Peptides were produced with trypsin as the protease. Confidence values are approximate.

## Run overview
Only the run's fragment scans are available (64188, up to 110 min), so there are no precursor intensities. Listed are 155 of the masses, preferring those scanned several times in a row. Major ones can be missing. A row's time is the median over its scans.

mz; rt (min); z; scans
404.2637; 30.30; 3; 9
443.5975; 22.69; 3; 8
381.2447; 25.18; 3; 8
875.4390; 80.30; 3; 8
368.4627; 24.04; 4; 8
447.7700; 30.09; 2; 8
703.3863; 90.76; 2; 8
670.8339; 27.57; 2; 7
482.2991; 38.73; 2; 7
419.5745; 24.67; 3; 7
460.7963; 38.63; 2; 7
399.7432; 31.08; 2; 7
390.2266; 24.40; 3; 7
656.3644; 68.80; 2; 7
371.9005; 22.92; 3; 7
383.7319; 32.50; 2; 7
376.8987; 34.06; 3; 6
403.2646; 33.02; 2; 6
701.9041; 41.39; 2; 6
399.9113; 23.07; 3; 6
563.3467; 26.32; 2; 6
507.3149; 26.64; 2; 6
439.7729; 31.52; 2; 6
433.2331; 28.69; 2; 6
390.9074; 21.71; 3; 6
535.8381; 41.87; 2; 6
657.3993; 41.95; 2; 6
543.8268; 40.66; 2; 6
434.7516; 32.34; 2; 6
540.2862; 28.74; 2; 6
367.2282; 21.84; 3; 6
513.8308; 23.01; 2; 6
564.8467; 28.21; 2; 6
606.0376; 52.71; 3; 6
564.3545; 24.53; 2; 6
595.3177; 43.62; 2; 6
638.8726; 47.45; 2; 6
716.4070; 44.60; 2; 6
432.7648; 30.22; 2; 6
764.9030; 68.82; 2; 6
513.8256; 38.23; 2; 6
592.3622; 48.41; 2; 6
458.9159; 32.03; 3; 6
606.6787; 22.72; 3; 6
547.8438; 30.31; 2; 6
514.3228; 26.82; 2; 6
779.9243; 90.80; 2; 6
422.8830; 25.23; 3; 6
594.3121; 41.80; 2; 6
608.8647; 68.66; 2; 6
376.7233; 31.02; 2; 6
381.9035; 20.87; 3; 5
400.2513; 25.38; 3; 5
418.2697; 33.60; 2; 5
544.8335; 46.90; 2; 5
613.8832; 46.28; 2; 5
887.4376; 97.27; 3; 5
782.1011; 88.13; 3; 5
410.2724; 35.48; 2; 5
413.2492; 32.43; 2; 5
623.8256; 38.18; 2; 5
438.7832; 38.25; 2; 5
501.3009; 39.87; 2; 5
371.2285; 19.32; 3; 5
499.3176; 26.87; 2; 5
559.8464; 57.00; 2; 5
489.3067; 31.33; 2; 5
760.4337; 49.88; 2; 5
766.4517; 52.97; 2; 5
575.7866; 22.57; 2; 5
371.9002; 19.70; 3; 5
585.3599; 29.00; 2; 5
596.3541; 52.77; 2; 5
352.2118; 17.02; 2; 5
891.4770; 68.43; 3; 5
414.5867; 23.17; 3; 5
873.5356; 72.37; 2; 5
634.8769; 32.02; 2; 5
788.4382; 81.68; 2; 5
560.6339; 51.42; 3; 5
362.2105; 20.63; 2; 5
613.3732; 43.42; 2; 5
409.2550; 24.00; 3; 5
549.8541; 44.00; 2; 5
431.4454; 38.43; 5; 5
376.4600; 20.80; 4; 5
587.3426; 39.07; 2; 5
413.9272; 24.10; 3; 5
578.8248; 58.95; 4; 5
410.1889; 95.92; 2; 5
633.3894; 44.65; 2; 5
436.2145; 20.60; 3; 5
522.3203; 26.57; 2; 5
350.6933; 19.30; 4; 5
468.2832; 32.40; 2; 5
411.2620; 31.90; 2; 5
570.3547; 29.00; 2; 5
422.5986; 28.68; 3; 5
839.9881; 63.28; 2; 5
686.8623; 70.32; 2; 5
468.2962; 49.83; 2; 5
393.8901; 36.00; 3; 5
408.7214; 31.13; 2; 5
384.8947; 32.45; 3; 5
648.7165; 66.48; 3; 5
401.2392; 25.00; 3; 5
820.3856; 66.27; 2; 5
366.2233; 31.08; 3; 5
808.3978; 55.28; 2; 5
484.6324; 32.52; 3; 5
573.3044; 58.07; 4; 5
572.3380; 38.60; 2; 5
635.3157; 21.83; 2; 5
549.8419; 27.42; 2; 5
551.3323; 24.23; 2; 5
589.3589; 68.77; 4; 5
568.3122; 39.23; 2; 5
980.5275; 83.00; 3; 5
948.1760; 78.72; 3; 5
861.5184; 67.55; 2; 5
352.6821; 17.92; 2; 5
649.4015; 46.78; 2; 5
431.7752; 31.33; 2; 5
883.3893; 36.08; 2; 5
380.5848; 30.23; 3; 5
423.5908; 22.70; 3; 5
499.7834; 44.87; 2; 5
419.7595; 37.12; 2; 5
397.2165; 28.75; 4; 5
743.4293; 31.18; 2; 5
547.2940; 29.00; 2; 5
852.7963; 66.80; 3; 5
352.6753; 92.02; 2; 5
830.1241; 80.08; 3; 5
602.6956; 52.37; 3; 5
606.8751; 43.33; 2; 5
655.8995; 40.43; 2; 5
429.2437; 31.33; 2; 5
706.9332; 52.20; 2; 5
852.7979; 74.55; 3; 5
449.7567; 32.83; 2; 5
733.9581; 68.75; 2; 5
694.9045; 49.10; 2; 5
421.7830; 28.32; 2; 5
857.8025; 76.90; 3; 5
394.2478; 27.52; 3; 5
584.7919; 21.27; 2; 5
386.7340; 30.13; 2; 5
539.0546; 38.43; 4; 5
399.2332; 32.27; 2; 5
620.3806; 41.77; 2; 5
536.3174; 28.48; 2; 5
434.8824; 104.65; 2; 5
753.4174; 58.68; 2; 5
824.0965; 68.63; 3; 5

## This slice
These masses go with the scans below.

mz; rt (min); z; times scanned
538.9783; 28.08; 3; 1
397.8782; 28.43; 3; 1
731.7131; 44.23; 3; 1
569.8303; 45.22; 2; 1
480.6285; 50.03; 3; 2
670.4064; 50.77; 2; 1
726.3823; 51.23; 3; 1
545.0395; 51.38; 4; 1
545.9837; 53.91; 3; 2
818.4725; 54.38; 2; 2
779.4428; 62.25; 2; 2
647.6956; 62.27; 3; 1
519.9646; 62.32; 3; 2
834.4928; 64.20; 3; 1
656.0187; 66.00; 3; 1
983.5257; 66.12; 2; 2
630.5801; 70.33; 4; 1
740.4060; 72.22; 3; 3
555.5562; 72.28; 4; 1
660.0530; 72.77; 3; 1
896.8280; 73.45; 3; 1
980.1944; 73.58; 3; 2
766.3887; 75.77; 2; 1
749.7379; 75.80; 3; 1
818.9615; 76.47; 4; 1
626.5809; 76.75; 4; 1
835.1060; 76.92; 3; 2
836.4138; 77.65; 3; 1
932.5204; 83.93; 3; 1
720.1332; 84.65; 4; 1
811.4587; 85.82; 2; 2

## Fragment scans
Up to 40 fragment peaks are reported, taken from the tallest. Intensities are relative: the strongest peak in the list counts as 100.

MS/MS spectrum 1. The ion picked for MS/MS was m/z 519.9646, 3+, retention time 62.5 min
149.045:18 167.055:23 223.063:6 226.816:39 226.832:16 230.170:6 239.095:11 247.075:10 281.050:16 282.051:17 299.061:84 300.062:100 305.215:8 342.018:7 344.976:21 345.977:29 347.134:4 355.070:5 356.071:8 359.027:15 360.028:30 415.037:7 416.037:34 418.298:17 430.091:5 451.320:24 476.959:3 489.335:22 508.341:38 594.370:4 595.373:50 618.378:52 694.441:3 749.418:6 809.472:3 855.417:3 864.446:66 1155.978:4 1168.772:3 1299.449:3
Candidate sequences:
1) (tmtpro)-LAEMDVSGK(tmtpro) - very strong
Labelled peaks: y1 at 451.320, y2 at 508.341, y3 at 595.373, y4 at 694.441, y5 at 809.472, b1 at 418.298, b2 at 489.335, b3 at 618.378, b4 at 749.418, b5 at 864.446, tag ion at 305.215

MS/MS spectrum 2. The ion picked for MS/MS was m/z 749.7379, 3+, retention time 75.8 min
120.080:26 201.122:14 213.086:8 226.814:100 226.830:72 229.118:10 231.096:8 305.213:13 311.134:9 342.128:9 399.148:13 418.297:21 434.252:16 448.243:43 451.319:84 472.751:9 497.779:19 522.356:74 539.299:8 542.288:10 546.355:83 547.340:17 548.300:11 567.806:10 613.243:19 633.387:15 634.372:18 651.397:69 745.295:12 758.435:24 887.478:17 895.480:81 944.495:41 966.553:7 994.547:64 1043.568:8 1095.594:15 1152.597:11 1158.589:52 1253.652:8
Candidate sequences:
1) (tmtpro)-ELSNFVTGS(fo)TEVEAK(tmtpro) - weak
2) (tmtpro)-ELSNFVTGST(fo)EVEAK(tmtpro) - very weak
Labelled peaks (top candidate): y1 at 451.319, y2 at 522.356, y3 at 651.397, y7^2 at 548.300, y8 at 1152.597, y9 at 1253.652, b1 at 434.252, b2 at 547.340, b3 at 634.372, b5 at 895.480, b6 at 994.547, b7 at 1095.594, y3-H2O at 633.387, y8-H2O^2 at 567.806, a6 at 966.553, int(LS) at 201.122, int(TE-H2O) at 213.086, int(EV) at 229.118, int(TE) at 231.096, Imm-F at 120.080, tag ion at 305.213

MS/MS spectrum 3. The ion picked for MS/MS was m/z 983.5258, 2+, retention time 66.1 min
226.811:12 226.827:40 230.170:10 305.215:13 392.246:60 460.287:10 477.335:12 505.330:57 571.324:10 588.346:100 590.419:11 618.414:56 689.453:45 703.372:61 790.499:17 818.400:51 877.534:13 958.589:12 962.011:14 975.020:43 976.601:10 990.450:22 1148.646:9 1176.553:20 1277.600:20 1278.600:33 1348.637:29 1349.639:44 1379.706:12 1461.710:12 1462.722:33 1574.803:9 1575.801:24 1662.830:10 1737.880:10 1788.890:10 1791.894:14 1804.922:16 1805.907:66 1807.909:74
Candidate sequences:
1) (tmtpro)-SLLATSVGDDDQTALR - very strong
Labelled peaks: y4 at 460.287, y5 at 588.346, y6 at 703.372, y7 at 818.400, y9 at 990.450, y11 at 1176.553, y12 at 1277.600, y13 at 1348.637, y14 at 1461.710, y15 at 1574.803, b1 at 392.246, b2 at 505.330, b3 at 618.414, b4 at 689.453, b5 at 790.499, b6 at 877.534, b7 at 976.601, b9 at 1148.646, y5-NH3 at 571.324, b7-H2O at 958.589, a2 at 477.335, a3 at 590.419, parent-NH3^2 at 975.020, tag ion at 305.215, y13 isotope at 1349.639

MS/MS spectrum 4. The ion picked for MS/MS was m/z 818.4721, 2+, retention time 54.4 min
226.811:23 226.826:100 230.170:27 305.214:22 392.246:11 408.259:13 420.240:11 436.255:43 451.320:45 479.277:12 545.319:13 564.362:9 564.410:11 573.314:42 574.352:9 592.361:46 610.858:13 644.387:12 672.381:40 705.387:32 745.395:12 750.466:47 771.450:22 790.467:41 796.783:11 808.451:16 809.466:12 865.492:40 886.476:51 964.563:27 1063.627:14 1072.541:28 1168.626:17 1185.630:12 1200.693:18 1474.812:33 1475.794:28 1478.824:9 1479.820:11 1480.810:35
Candidate sequences:
1) (tmtpro)-MHVVDGEIK(tmtpro) - very strong
Labelled peaks: y1 at 451.320, y2 at 564.410, y4 at 750.466, y5 at 865.492, y6 at 964.563, y7 at 1063.627, y8 at 1200.693, b1 at 436.255, b2 at 573.314, b3 at 672.381, b4 at 771.450, b5 at 886.476, b7 at 1072.541, b8 at 1185.630, a1 at 408.259, a2 at 545.319, a3 at 644.387, parent-H2O^2 at 809.466, tag ion at 305.214

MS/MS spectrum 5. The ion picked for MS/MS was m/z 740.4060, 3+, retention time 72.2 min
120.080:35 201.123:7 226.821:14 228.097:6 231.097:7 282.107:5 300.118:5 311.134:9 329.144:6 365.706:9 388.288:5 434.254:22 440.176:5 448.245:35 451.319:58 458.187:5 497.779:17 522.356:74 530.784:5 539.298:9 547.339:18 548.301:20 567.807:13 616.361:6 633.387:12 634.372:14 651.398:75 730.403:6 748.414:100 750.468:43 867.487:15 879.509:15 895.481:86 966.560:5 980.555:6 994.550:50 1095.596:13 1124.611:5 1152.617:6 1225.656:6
Candidate sequences:
1) (tmtpro)-ELSNFVTGSTEVEAK(tmtpro) - very strong
Labelled peaks: y1 at 451.319, y2 at 522.356, y3 at 651.398, y4 at 750.468, y5 at 879.509, y6 at 980.555, y8 at 1124.611, y9 at 1225.656, b1 at 434.254, b2 at 547.339, b3 at 634.372, b4 at 748.414, b5 at 895.481, b6 at 994.550, b7 at 1095.596, b8 at 1152.617, y3-H2O at 633.387, b3-H2O at 616.361, b4-H2O at 730.403, a5 at 867.487, a6 at 966.560, int(LS) at 201.123, int(TE) at 231.097, Imm-F at 120.080

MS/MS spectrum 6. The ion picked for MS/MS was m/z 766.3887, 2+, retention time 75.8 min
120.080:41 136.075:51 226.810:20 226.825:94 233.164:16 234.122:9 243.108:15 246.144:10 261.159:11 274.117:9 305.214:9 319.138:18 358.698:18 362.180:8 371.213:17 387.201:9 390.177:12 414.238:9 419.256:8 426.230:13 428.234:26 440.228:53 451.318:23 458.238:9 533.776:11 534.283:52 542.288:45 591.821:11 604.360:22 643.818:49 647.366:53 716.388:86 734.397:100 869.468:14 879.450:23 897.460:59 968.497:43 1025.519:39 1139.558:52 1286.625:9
Candidate sequences:
1) (tmtpro)-NDLSYAGNFLN - very strong
Labelled peaks: y2 at 246.144, b1 at 419.256, b2 at 534.283, b3 at 647.366, b4 at 734.397, b5 at 897.460, b6 at 968.497, b7 at 1025.519, b8 at 1139.558, b9 at 1286.625, b4-H2O at 716.388, b5-H2O at 879.450, a5 at 869.468, int(FL-CO) at 233.164, int(AGN) at 243.108, int(FL) at 261.159, int(GNF) at 319.138, int(AGNF) at 390.177, Imm-F at 120.080, Imm-Y at 136.075, tag ion at 305.214

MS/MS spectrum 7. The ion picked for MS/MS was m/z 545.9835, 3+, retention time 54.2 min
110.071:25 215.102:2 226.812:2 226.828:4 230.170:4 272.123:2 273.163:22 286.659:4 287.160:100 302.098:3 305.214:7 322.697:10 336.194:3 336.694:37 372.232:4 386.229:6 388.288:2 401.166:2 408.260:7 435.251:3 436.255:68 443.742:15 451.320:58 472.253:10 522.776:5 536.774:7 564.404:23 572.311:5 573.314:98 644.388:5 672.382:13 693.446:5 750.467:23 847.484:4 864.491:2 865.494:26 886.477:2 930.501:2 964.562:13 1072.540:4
The same neutral mass as scan 4, in a different charge state and at about the same time. Shared peaks include that scan's b3, b5, b7, y1, y2, y4, y5 and y6.
Candidate sequences:
1) (tmtpro)-MHVVDGEIK(tmtpro) - very strong
Labelled peaks: y1 at 451.320, y2 at 564.404, y3 at 693.446, y4 at 750.467, y5 at 865.494, y6 at 964.562, b1 at 436.255, b2 at 573.314, b2^2 at 287.160, b3 at 672.382, b3^2 at 336.694, b4^2 at 386.229, b5 at 886.477, b5^2 at 443.742, b6^2 at 472.253, b7 at 1072.540, b7^2 at 536.774, y5-H2O at 847.484, a1 at 408.260, a3 at 644.388, int(VD) at 215.102, int(VDG) at 272.123, int(DGE) at 302.098, int(VDGE) at 401.166, Imm-H at 110.071, tag ion at 305.214

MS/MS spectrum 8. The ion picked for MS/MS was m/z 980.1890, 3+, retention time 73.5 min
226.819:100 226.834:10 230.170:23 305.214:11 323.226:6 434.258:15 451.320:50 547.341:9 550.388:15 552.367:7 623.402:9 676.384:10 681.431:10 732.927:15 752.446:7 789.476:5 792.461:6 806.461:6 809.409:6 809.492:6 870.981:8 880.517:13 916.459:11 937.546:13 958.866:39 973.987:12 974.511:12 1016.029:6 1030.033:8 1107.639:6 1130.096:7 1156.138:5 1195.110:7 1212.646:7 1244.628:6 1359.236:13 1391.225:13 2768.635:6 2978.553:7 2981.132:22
Candidate sequences:
1) (tmtpro)-LYYDRGEFTPAVDNLQEATK(tmtpro) - strong
Labelled peaks: y1 at 451.320, y2 at 552.367, y3 at 623.402, y4 at 752.446, y5 at 880.517, y7 at 1107.639, b11^2 at 809.409, b13^2 at 916.459, b15^2 at 1030.033, b19^2 at 1244.628, parent-NH3^3 at 974.511, tag ion at 305.214

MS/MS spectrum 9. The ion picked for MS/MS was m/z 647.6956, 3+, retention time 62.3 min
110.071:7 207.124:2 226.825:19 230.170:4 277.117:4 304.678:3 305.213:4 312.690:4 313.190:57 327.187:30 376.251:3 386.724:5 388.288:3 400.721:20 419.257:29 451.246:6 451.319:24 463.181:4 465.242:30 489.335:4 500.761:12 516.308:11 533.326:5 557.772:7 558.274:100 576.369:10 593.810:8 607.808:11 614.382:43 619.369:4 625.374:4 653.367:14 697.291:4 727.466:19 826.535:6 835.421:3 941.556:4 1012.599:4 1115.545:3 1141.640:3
Candidate sequences:
1) (tmtpro)-NPHFEADVIYK(tmtpro) - weak
2) (tmtpro)-NPHFEADVLYK(tmtpro) - weak
Labelled peaks (top candidate): y1 at 451.319, y2 at 614.382, y3 at 727.466, y4 at 826.535, y5 at 941.556, y6 at 1012.599, y7 at 1141.640, b1 at 419.257, b2 at 516.308, b3 at 653.367, b3^2 at 327.187, b4^2 at 400.721, b5^2 at 465.242, b6^2 at 500.761, b7 at 1115.545, b7^2 at 558.274, b8^2 at 607.808, a3 at 625.374, int(FE) at 277.117, int(FEAD) at 463.181, int(PHFEAD) at 697.291, Imm-H at 110.071, tag ion at 305.213

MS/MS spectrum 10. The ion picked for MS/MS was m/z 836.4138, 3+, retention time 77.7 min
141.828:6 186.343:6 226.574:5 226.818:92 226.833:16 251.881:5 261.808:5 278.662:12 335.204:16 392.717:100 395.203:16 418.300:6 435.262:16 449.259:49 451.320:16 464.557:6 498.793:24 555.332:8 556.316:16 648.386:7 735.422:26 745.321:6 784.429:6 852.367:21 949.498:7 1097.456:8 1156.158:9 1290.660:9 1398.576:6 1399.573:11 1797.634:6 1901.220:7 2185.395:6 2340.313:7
Candidate sequences:
1) (tmtpro)-NHIDIVLSDVNMPNMDGYR - very strong
Labelled peaks: y3 at 395.203, y7 at 852.367, y9 at 1097.456, y12 at 1398.576, b2 at 556.316, b2^2 at 278.662, b3^2 at 335.204, b4 at 784.429, b4^2 at 392.717, b5^2 at 449.259, b6^2 at 498.793, b7^2 at 555.332

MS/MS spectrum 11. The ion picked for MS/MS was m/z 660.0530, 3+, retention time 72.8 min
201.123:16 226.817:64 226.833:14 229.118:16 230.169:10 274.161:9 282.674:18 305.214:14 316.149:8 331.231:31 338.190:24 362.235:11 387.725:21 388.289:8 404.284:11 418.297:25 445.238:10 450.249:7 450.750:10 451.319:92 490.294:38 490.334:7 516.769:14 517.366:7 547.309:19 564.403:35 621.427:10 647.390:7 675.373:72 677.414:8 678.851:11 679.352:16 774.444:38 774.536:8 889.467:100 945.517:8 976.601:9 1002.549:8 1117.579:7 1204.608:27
Candidate sequences:
1) (tmtpro)-GQGQVDISDLPLK(tmtpro) - weak
2) (tmtpro)-GQGQVDISDLPIK(tmtpro) - weak
Labelled peaks (top candidate): y1 at 451.319, y2 at 564.403, y3^2 at 331.231, y4 at 774.536, y6 at 976.601, b1 at 362.235, b2 at 490.294, b3 at 547.309, b4 at 675.373, b5 at 774.444, b6 at 889.467, b7 at 1002.549, b9 at 1204.608, int(IS) at 201.123, int(DI) at 229.118, int(DIS) at 316.149, tag ion at 305.214

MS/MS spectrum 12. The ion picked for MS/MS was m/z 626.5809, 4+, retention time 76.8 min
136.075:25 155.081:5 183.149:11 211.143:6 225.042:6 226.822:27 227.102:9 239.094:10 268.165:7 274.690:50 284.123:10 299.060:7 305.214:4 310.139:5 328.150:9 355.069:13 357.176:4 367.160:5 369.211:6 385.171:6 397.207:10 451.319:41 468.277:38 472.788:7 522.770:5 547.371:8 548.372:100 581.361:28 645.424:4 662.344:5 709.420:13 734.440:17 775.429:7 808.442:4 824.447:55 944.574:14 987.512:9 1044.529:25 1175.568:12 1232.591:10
Candidate sequences:
1) (tmtpro)-YLQDYGMGPETPLGEPK(tmtpro) - very strong
Labelled peaks: y1 at 451.319, y2 at 548.372, y2^2 at 274.690, y4 at 734.440, y6 at 944.574, y6^2 at 472.788, b1 at 468.277, b2 at 581.361, b3 at 709.420, b4 at 824.447, b5 at 987.512, b6 at 1044.529, b7 at 1175.568, b8 at 1232.591, int(GP) at 155.081, int(PL-CO) at 183.149, int(PL) at 211.143, int(PE) at 227.102, int(PLG) at 268.165, int(GPE) at 284.123, int(PET-H2O) at 310.139, int(PET) at 328.150, int(LQD) at 357.176, int(TPLG) at 369.211, int(GPET) at 385.171, int(PLGE) at 397.207, Imm-Y at 136.075, tag ion at 305.214

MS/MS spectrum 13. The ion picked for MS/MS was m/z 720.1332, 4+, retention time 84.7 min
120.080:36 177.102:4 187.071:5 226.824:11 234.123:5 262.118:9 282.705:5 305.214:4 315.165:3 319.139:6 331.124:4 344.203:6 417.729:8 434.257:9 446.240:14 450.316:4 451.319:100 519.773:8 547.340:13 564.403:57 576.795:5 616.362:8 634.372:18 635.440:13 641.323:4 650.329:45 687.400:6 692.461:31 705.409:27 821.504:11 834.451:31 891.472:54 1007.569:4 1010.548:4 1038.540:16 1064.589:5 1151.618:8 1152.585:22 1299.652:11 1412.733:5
Candidate sequences:
1) (tmtpro)-ELSAEGFNFIGTGVSGGEEGALK(tmtpro) - very strong
Labelled peaks: y1 at 451.319, y2 at 564.403, y2^2 at 282.705, y3 at 635.440, y4 at 692.461, y5 at 821.504, y7 at 1007.569, y8 at 1064.589, y9 at 1151.618, b1 at 434.257, b2 at 547.340, b3 at 634.372, b4 at 705.409, b5 at 834.451, b6 at 891.472, b7 at 1038.540, b8 at 1152.585, b9 at 1299.652, b10 at 1412.733, b3-H2O at 616.362, b4-H2O at 687.400, a7 at 1010.548, int(EG) at 187.071, int(FN-CO) at 234.123, int(FN) at 262.118, int(GTGV) at 315.165, int(GFN) at 319.139, int(SGGE) at 331.124, Imm-F at 120.080, tag ion at 305.214

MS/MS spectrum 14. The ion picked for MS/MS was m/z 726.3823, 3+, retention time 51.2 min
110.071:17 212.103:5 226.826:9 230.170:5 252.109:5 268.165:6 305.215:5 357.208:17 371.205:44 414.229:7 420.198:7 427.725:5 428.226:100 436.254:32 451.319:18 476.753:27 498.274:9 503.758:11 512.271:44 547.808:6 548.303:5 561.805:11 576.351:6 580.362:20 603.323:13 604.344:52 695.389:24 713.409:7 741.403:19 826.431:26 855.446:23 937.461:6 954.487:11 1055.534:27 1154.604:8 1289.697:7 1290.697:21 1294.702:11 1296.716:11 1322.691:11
Candidate sequences:
1) (tmtpro)-MPAHNPAVTQMDEK(tmtpro) - very strong
Labelled peaks: y1 at 451.319, y2 at 580.362, y3 at 695.389, y4 at 826.431, y5 at 954.487, y6 at 1055.534, y7 at 1154.604, y9 at 1322.691, b1 at 436.254, b3 at 604.344, b4 at 741.403, b4^2 at 371.205, b5 at 855.446, b5^2 at 428.226, b6^2 at 476.753, b7^2 at 512.271, b8^2 at 561.805, y5-NH3 at 937.461, b7-NH3^2 at 503.758, b9-H2O^2 at 603.323, a3 at 576.351, a4 at 713.409, int(NP) at 212.103, int(HN) at 252.109, int(PAV) at 268.165, int(PAHN) at 420.198, Imm-H at 110.071, tag ion at 305.215

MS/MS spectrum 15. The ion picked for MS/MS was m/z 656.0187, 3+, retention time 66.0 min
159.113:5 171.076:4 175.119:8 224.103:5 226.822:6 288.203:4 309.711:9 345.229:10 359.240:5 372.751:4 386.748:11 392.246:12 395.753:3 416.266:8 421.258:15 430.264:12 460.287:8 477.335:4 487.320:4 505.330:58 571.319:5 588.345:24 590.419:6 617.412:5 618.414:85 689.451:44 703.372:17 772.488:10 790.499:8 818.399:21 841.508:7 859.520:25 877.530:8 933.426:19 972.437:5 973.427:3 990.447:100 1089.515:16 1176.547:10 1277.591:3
Same neutral mass as scan 3, at another charge and at about the same time. Recurring here: scan 3's b6, y4, y5, y6, y7, y9, y11 and y12.
Candidate sequences:
1) (tmtpro)-SLLATSVGDDDQTALR - very strong
Labelled peaks: y1 at 175.119, y2 at 288.203, y3 at 359.240, y4 at 460.287, y5 at 588.345, y6 at 703.372, y7 at 818.399, y8 at 933.426, y9 at 990.447, y10 at 1089.515, y11 at 1176.547, y12 at 1277.591, b1 at 392.246, b2 at 505.330, b3 at 618.414, b4 at 689.451, b5 at 790.499, b6 at 877.530, y5-NH3 at 571.319, y9-H2O at 972.437, y9-NH3 at 973.427, b2-H2O at 487.320, b5-H2O at 772.488, b6-H2O at 859.520, a2 at 477.335, a3 at 590.419

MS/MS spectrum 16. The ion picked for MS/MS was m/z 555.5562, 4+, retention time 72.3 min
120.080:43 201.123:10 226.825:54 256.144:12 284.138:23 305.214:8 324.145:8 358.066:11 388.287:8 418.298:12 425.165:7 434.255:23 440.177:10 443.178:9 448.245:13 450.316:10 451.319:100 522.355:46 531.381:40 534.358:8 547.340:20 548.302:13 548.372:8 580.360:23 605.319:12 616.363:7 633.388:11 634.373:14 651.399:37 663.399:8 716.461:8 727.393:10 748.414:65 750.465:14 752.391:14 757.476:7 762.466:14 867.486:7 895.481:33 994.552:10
Same neutral mass as scan 5, at another charge and at about the same time. Shared peaks include scan 5's b3, b4, b5, b6, y1, y2, y3 and y4.
Candidate sequences:
1) (tmtpro)-ELSNFVTGSTEVEAK(tmtpro) - very strong
Labelled peaks: y1 at 451.319, y2 at 522.355, y3 at 651.399, y4 at 750.465, b1 at 434.255, b2 at 547.340, b3 at 634.373, b4 at 748.414, b5 at 895.481, b6 at 994.552, y3-H2O at 633.388, y11-H2O^2 at 727.393, b3-H2O at 616.363, a5 at 867.486, int(LS) at 201.123, Imm-F at 120.080, tag ion at 305.214

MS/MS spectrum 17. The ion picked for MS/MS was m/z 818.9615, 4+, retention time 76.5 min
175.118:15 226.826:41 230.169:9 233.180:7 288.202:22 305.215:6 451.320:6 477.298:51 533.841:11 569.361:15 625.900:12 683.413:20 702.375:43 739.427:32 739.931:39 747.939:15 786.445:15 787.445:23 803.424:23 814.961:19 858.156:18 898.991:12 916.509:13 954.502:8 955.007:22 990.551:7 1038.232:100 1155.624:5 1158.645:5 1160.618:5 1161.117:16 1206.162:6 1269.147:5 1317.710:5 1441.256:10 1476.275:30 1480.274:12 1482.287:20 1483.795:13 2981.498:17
Candidate sequences:
1) (tmtpro)-K(tmtpro)TDLALDEWDK(tmtpro)EITPSTELR - very strong
Labelled peaks: y1 at 175.118, y2 at 288.202, y6 at 702.375, y7 at 803.424, y8 at 916.509, y10^2 at 739.427, y13^2 at 954.502, y17^2 at 1160.618, b3^2 at 477.298, b4^2 at 533.841, b5^2 at 569.361, b6^2 at 625.900, b7^2 at 683.413, b8^2 at 747.939, b12^3 at 786.445, tag ion at 305.215, y10^2 isotope at 739.931

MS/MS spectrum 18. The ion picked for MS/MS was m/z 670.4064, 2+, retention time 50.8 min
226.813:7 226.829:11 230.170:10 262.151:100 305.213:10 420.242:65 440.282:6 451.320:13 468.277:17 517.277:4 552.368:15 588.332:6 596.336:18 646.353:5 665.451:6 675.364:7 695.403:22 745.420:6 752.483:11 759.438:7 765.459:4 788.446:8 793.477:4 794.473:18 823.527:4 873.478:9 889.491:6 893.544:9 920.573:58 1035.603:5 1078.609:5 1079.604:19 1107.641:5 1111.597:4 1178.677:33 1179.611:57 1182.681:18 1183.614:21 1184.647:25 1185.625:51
Candidate sequences:
1) (tmtpro)-DPASLTK(tmtpro) - very strong
Labelled peaks: y1 at 451.320, y2 at 552.368, y3 at 665.451, y4 at 752.483, y5 at 823.527, y6 at 920.573, b1 at 420.242, b3 at 588.332, b4 at 675.364, b5 at 788.446, b6 at 889.491, tag ion at 305.213

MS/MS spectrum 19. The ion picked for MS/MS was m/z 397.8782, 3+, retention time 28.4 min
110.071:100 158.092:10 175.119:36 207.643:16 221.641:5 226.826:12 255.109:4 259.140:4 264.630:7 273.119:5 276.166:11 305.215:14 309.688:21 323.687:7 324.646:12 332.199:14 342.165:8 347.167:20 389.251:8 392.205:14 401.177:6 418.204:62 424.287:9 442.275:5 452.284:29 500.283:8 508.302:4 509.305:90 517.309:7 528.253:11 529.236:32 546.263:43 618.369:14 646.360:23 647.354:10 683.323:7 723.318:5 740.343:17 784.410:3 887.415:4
Candidate sequences:
1) (tmtpro)-FGHQAGDR - very strong
Labelled peaks: y1 at 175.119, y3 at 347.167, y4 at 418.204, y5 at 546.263, y6 at 683.323, y6^2 at 342.165, y7 at 740.343, b1 at 452.284, b2 at 509.305, b3 at 646.360, b3^2 at 323.687, y1-NH3 at 158.092, y2-NH3 at 273.119, y4-NH3 at 401.177, y5-H2O at 528.253, y5-NH3 at 529.236, y5-H2O^2 at 264.630, y7-NH3 at 723.318, a1 at 424.287, a3 at 618.369, parent-NH3^3 at 392.205, Imm-H at 110.071, tag ion at 305.215

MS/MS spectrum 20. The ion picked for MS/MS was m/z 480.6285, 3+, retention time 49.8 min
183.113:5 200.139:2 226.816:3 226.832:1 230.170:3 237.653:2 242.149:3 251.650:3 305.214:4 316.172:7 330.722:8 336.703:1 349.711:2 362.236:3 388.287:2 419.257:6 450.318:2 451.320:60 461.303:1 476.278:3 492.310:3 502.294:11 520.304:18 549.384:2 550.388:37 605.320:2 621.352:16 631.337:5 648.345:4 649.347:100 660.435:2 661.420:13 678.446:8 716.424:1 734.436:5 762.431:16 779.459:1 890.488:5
Candidate sequences:
1) (tmtpro)-GGTEIQVK(tmtpro) - very strong
Labelled peaks: y1 at 451.320, y2 at 550.388, y3 at 678.446, b1 at 362.236, b2 at 419.257, b3 at 520.304, b4 at 649.347, b5 at 762.431, b6 at 890.488, y3-H2O at 660.435, y3-NH3 at 661.420, b3-H2O at 502.294, b4-H2O at 631.337, a3 at 492.310, a4 at 621.352, a5 at 734.436, int(IQ) at 242.149, tag ion at 305.214

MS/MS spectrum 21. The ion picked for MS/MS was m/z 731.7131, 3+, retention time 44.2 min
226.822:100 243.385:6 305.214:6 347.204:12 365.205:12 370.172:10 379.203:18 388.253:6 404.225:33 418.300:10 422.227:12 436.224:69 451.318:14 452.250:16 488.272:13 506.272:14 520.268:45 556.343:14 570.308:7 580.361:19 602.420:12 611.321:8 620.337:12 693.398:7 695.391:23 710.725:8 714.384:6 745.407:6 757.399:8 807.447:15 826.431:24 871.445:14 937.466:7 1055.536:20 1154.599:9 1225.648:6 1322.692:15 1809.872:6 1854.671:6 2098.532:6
Compared with scan 14, this peptide measures about 15.99 Da heavier. Shared peaks include that scan's y1, y2, y3, y4, y6, y7 and y9. Moved by the same mass, divided by the ion's charge: that scan's b1 to 452.250, b3 to 620.337, b4 to 757.399, b4^2 to 379.203, b5 to 871.445.
Candidate sequences:
1) (tmtpro)-M(ox)PAHNPAVTQMDEK(tmtpro) - very strong
Labelled peaks: y1 at 451.318, y2 at 580.361, y3 at 695.391, y4 at 826.431, y6 at 1055.536, y7 at 1154.599, y8 at 1225.648, y9 at 1322.692, b1 at 452.250, b3 at 620.337, b4 at 757.399, b4^2 at 379.203, b5 at 871.445, b5^2 at 436.224, b7^2 at 520.268, y5-NH3 at 937.466, b3-CH4SO at 556.343, b4-CH4SO at 693.398, b5-CH4SO at 807.447, b9-H2O^2 at 611.321, tag ion at 305.214

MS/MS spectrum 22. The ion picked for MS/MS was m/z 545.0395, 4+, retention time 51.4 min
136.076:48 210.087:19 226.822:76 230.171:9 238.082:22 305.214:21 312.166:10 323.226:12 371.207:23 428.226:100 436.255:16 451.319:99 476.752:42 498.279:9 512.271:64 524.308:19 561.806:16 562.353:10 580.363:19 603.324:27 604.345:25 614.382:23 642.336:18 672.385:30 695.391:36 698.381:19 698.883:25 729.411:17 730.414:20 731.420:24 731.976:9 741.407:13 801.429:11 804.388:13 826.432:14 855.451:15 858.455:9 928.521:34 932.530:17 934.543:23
Same neutral mass as scan 14, at another charge and at about the same time. Shared peaks include that scan's b5^2, b6^2, b7^2, b8^2, y1, y2, y3 and y4.
Candidate sequences:
1) (tmtpro)-MPAHNPAVTQMDEK(tmtpro) - very strong
Labelled peaks: y1 at 451.319, y2 at 580.363, y3 at 695.391, y4 at 826.432, b1 at 436.255, b3 at 604.345, b4 at 741.407, b4^2 at 371.207, b5 at 855.451, b5^2 at 428.226, b6^2 at 476.752, b7^2 at 512.271, b8^2 at 561.806, y2-H2O at 562.353, b9-H2O^2 at 603.324, tag ion at 305.214

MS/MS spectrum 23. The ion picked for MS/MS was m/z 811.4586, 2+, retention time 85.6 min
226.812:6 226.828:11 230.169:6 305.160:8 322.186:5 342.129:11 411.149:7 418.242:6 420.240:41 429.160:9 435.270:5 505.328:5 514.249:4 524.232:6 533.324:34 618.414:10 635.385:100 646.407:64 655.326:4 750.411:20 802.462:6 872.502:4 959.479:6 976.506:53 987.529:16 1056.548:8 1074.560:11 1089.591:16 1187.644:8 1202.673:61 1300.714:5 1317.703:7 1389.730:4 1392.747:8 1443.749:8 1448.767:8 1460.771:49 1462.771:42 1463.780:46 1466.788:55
Candidate sequences:
1) (tmtpro)-DLLPEDSILFR - weak
2) (tmtpro)-DLLPEDSLLFR - weak
Labelled peaks (top candidate): y2 at 322.186, y3 at 435.270, y5 at 635.385, y6 at 750.411, y8 at 976.506, y9 at 1089.591, y10 at 1202.673, b1 at 420.240, b2 at 533.324, b3 at 646.407, b5 at 872.502, b6 at 987.529, b7 at 1074.560, b8 at 1187.644, y2-NH3 at 305.160, y3-NH3 at 418.242, y8-NH3 at 959.479, b7-H2O at 1056.548, a2 at 505.328, a3 at 618.414, int(PED) at 342.129, int(PEDS) at 429.160, int(PEDSIL) at 655.326

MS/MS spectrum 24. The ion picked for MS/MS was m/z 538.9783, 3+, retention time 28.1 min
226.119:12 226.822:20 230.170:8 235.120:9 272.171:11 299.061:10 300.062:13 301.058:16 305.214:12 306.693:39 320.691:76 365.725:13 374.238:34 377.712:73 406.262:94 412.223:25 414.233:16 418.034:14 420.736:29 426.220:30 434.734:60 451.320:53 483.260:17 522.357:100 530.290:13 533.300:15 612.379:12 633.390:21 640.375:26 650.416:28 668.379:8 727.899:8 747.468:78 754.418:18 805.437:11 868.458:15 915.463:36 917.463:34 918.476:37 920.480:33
Candidate sequences:
1) (tmtpro)-TPHNNPQAK(tmtpro) - very strong
Labelled peaks: y1 at 451.320, y2 at 522.357, y3 at 650.416, y4 at 747.468, y4^2 at 374.238, b1 at 406.262, b3 at 640.375, b3^2 at 320.691, b4 at 754.418, b4^2 at 377.712, b5 at 868.458, b5^2 at 434.734, b6^2 at 483.260, y3-NH3 at 633.390, y4-NH3^2 at 365.725, b5-NH3^2 at 426.220, a3 at 612.379, parent-NH3^3 at 533.300, int(PQ) at 226.119, int(PH) at 235.120, tag ion at 305.214

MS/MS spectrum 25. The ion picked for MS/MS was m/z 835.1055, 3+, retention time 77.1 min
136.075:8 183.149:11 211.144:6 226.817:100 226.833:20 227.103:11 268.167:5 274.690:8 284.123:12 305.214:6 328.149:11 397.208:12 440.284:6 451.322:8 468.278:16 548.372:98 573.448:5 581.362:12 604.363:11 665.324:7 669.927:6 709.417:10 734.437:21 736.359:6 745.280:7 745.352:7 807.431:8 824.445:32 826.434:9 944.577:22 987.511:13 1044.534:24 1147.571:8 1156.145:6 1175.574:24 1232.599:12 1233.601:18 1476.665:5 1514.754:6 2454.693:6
Same neutral mass as scan 12, in a different charge state and at about the same time. Shared peaks include scan 12's b6, b7, b8, y1, y2, y2^2, y4 and y6.
Candidate sequences:
1) (tmtpro)-YLQDYGMGPETPLGEPK(tmtpro) - very strong
Labelled peaks: y1 at 451.322, y2 at 548.372, y2^2 at 274.690, y4 at 734.437, y6 at 944.577, b1 at 468.278, b2 at 581.362, b3 at 709.417, b4 at 824.445, b5 at 987.511, b6 at 1044.534, b7 at 1175.574, b8 at 1232.599, b4-NH3 at 807.431, a1 at 440.284, a7 at 1147.571, int(PL-CO) at 183.149, int(PL) at 211.144, int(PE) at 227.103, int(PLG) at 268.167, int(GPE) at 284.123, int(PET) at 328.149, int(PLGE) at 397.208, Imm-Y at 136.075, tag ion at 305.214

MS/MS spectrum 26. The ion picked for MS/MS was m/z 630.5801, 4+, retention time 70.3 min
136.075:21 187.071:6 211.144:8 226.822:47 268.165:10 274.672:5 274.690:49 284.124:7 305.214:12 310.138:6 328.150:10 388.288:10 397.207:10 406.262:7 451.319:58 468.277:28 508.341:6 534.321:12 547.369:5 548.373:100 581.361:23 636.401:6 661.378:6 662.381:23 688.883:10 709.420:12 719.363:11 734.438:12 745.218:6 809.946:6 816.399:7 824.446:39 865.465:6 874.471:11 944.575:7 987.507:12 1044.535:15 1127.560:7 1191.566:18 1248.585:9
Relative to scan 25, the neutral mass is about 16.00 Da heavier. Shared peaks include that scan's b4, b5, b6, y1, y2, y2^2, y4 and y6. Shifted by that mass: that scan's b7 to 1191.566, b8 to 1248.585.
Candidate sequences:
1) (tmtpro)-YLQDYGM(ox)GPETPLGEPK(tmtpro) - very strong
Labelled peaks: y1 at 451.319, y2 at 548.373, y2^2 at 274.690, y4 at 734.438, y6 at 944.575, b1 at 468.277, b2 at 581.361, b3 at 709.420, b4 at 824.446, b5 at 987.507, b6 at 1044.535, b7 at 1191.566, b8 at 1248.585, int(GE) at 187.071, int(PL) at 211.144, int(PLG) at 268.165, int(GPE) at 284.124, int(PET-H2O) at 310.138, int(PET) at 328.150, int(PLGE) at 397.207, Imm-Y at 136.075, tag ion at 305.214

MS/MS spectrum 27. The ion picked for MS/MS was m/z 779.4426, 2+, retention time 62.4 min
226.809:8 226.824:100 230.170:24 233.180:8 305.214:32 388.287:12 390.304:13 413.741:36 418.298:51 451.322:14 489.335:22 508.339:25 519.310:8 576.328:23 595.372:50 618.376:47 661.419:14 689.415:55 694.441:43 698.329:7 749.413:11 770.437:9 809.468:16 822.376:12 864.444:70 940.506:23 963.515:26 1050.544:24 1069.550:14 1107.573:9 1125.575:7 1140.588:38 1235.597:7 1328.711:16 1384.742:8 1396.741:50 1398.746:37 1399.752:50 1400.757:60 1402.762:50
The same neutral mass as scan 1, in a different charge state and at about the same time. Shared peaks include that scan's b3, b4, b5, y1, y2, y3, y4 and y5.
Candidate sequences:
1) (tmtpro)-LAEMDVSGK(tmtpro) - very strong
Labelled peaks: y1 at 451.322, y2 at 508.339, y3 at 595.372, y4 at 694.441, y5 at 809.468, y6 at 940.506, y7 at 1069.550, y8 at 1140.588, b1 at 418.298, b2 at 489.335, b3 at 618.376, b4 at 749.413, b5 at 864.444, b6 at 963.515, b7 at 1050.544, b8 at 1107.573, a1 at 390.304, parent-H2O^2 at 770.437, tag ion at 305.214

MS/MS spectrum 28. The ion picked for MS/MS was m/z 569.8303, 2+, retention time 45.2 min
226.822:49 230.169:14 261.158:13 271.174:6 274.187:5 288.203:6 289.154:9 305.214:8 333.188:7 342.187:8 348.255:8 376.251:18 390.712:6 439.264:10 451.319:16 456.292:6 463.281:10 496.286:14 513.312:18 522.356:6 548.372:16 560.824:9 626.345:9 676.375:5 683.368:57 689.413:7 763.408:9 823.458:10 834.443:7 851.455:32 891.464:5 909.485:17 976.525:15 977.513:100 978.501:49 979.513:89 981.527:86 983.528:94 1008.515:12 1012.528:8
Candidate sequences:
1) (tmtpro)-ASYGPALR - very strong
Labelled peaks: y2 at 288.203, y4 at 456.292, y5 at 513.312, y6 at 676.375, y7 at 763.408, b1 at 376.251, b2 at 463.281, b3 at 626.345, b4 at 683.368, b6 at 851.455, y2-NH3 at 271.174, y4-NH3 at 439.264, y5-NH3 at 496.286, a1 at 348.255, a6 at 823.458, parent-H2O^2 at 560.824, tag ion at 305.214

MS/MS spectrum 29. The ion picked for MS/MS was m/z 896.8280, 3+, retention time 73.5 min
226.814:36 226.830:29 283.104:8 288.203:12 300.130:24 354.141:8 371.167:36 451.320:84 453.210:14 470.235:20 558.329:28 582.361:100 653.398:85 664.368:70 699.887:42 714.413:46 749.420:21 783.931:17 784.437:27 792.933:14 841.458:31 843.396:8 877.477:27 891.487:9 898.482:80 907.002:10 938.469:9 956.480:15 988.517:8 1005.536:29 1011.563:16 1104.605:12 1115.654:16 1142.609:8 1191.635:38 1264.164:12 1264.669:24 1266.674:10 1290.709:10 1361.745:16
Candidate sequences:
1) (tmtpro)-RLIEQGNPDAVSVQYPLSELR - strong
Labelled peaks: y2 at 288.203, y6 at 714.413, y7 at 877.477, y8 at 1005.536, y9 at 1104.605, y10 at 1191.635, y11 at 1290.709, y12 at 1361.745, b7 at 1115.654, b7^2 at 558.329, b9^2 at 664.368, b10^2 at 699.887, b11^2 at 749.420, b12^2 at 792.933, y8-NH3 at 988.517, b12-H2O^2 at 783.931, int(QGN) at 300.130, b12-H2O^2 isotope at 784.437

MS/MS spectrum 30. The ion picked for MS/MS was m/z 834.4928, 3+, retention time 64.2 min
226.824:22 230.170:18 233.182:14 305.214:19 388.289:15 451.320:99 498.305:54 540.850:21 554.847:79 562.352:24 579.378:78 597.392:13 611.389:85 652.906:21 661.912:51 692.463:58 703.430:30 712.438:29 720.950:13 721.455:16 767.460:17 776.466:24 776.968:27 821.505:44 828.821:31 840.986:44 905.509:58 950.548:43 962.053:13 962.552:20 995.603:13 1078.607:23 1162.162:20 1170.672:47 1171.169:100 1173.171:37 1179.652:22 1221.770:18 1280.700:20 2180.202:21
Candidate sequences:
1) (tmtpro)-K(tmtpro)EELLTTQEELQK(tmtpro) - very strong
Labelled peaks: y1 at 451.320, y2 at 579.378, y3 at 692.463, y4 at 821.505, y5 at 950.548, y6 at 1078.607, y7 at 1179.652, y8 at 1280.700, b3 at 995.603, b3^2 at 498.305, b4^2 at 554.847, b5 at 1221.770, b5^2 at 611.389, b6^2 at 661.912, b7^2 at 712.438, b8^2 at 776.466, b9^2 at 840.986, b10^2 at 905.509, b11^2 at 962.053, y2-NH3 at 562.352, b6-H2O^2 at 652.906, b7-H2O^2 at 703.430, b8-H2O^2 at 767.460, parent-NH3^3 at 828.821, tag ion at 305.214, b8^2 isotope at 776.968, b11^2 isotope at 962.552

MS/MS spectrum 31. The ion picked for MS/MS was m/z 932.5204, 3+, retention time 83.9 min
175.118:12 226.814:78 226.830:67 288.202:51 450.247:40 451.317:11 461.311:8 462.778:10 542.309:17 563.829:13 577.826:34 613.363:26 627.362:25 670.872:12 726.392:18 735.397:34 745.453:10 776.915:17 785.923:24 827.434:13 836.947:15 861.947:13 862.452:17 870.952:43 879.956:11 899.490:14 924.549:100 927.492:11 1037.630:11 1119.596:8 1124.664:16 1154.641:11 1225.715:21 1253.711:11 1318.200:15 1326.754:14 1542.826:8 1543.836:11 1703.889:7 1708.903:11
Candidate sequences:
1) (tmtpro)-RPPEDAIAVSETTSLPTLPLDLR - very strong
Labelled peaks: y1 at 175.118, y2 at 288.202, y5 at 613.363, y8 at 924.549, y8^2 at 462.778, y9 at 1037.630, y10 at 1124.664, y11 at 1225.715, y12 at 1326.754, y14 at 1542.826, y21^2 at 1119.596, b1 at 461.311, b5 at 899.490, b5^2 at 450.247, b7^2 at 542.309, b8 at 1154.641, b8^2 at 577.826, b9 at 1253.711, b9^2 at 627.362, b10^2 at 670.872, b11^2 at 735.397, b12^2 at 785.923, b14^2 at 879.956, b11-H2O^2 at 726.392, b12-H2O^2 at 776.915, b13-H2O^2 at 827.434, b14-H2O^2 at 870.952, b15-H2O^2 at 927.492, y14 isotope at 1543.836

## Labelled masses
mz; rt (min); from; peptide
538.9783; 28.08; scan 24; (tmtpro)-TPHNNPQAK(tmtpro)
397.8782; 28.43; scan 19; (tmtpro)-FGHQAGDR
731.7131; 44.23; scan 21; (tmtpro)-M(ox)PAHNPAVTQMDEK(tmtpro)
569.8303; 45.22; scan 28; (tmtpro)-ASYGPALR
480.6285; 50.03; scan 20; (tmtpro)-GGTEIQVK(tmtpro)
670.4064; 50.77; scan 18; (tmtpro)-DPASLTK(tmtpro)
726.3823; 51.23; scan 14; (tmtpro)-MPAHNPAVTQMDEK(tmtpro)
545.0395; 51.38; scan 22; (tmtpro)-MPAHNPAVTQMDEK(tmtpro)
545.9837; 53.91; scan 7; (tmtpro)-MHVVDGEIK(tmtpro)
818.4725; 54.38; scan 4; (tmtpro)-MHVVDGEIK(tmtpro)
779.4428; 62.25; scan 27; (tmtpro)-LAEMDVSGK(tmtpro)
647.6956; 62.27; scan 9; (tmtpro)-NPHFEADVIYK(tmtpro) (I or L uncertain)
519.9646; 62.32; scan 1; (tmtpro)-LAEMDVSGK(tmtpro)
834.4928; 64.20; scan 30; (tmtpro)-K(tmtpro)EELLTTQEELQK(tmtpro)
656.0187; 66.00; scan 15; (tmtpro)-SLLATSVGDDDQTALR
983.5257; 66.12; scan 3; (tmtpro)-SLLATSVGDDDQTALR
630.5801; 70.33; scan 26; (tmtpro)-YLQDYGM(ox)GPETPLGEPK(tmtpro)
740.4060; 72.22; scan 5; (tmtpro)-ELSNFVTGSTEVEAK(tmtpro)
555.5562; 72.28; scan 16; (tmtpro)-ELSNFVTGSTEVEAK(tmtpro)
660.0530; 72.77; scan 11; (tmtpro)-GQGQVDISDLPLK(tmtpro) (I or L uncertain)
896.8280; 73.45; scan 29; (tmtpro)-RLIEQGNPDAVSVQYPLSELR
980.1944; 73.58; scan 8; (tmtpro)-LYYDRGEFTPAVDNLQEATK(tmtpro)
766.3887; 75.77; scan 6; (tmtpro)-NDLSYAGNFLN
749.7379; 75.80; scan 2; (tmtpro)-ELSNFVTGS(fo)TEVEAK(tmtpro) (only a guess)
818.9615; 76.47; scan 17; (tmtpro)-K(tmtpro)TDLALDEWDK(tmtpro)EITPSTELR
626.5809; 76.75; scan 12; (tmtpro)-YLQDYGMGPETPLGEPK(tmtpro)
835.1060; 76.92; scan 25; (tmtpro)-YLQDYGMGPETPLGEPK(tmtpro)
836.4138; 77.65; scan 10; (tmtpro)-NHIDIVLSDVNMPNMDGYR
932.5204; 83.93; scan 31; (tmtpro)-RPPEDAIAVSETTSLPTLPLDLR
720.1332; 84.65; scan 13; (tmtpro)-ELSAEGFNFIGTGVSGGEEGALK(tmtpro)
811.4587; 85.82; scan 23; (tmtpro)-DLLPEDSILFR (I or L uncertain)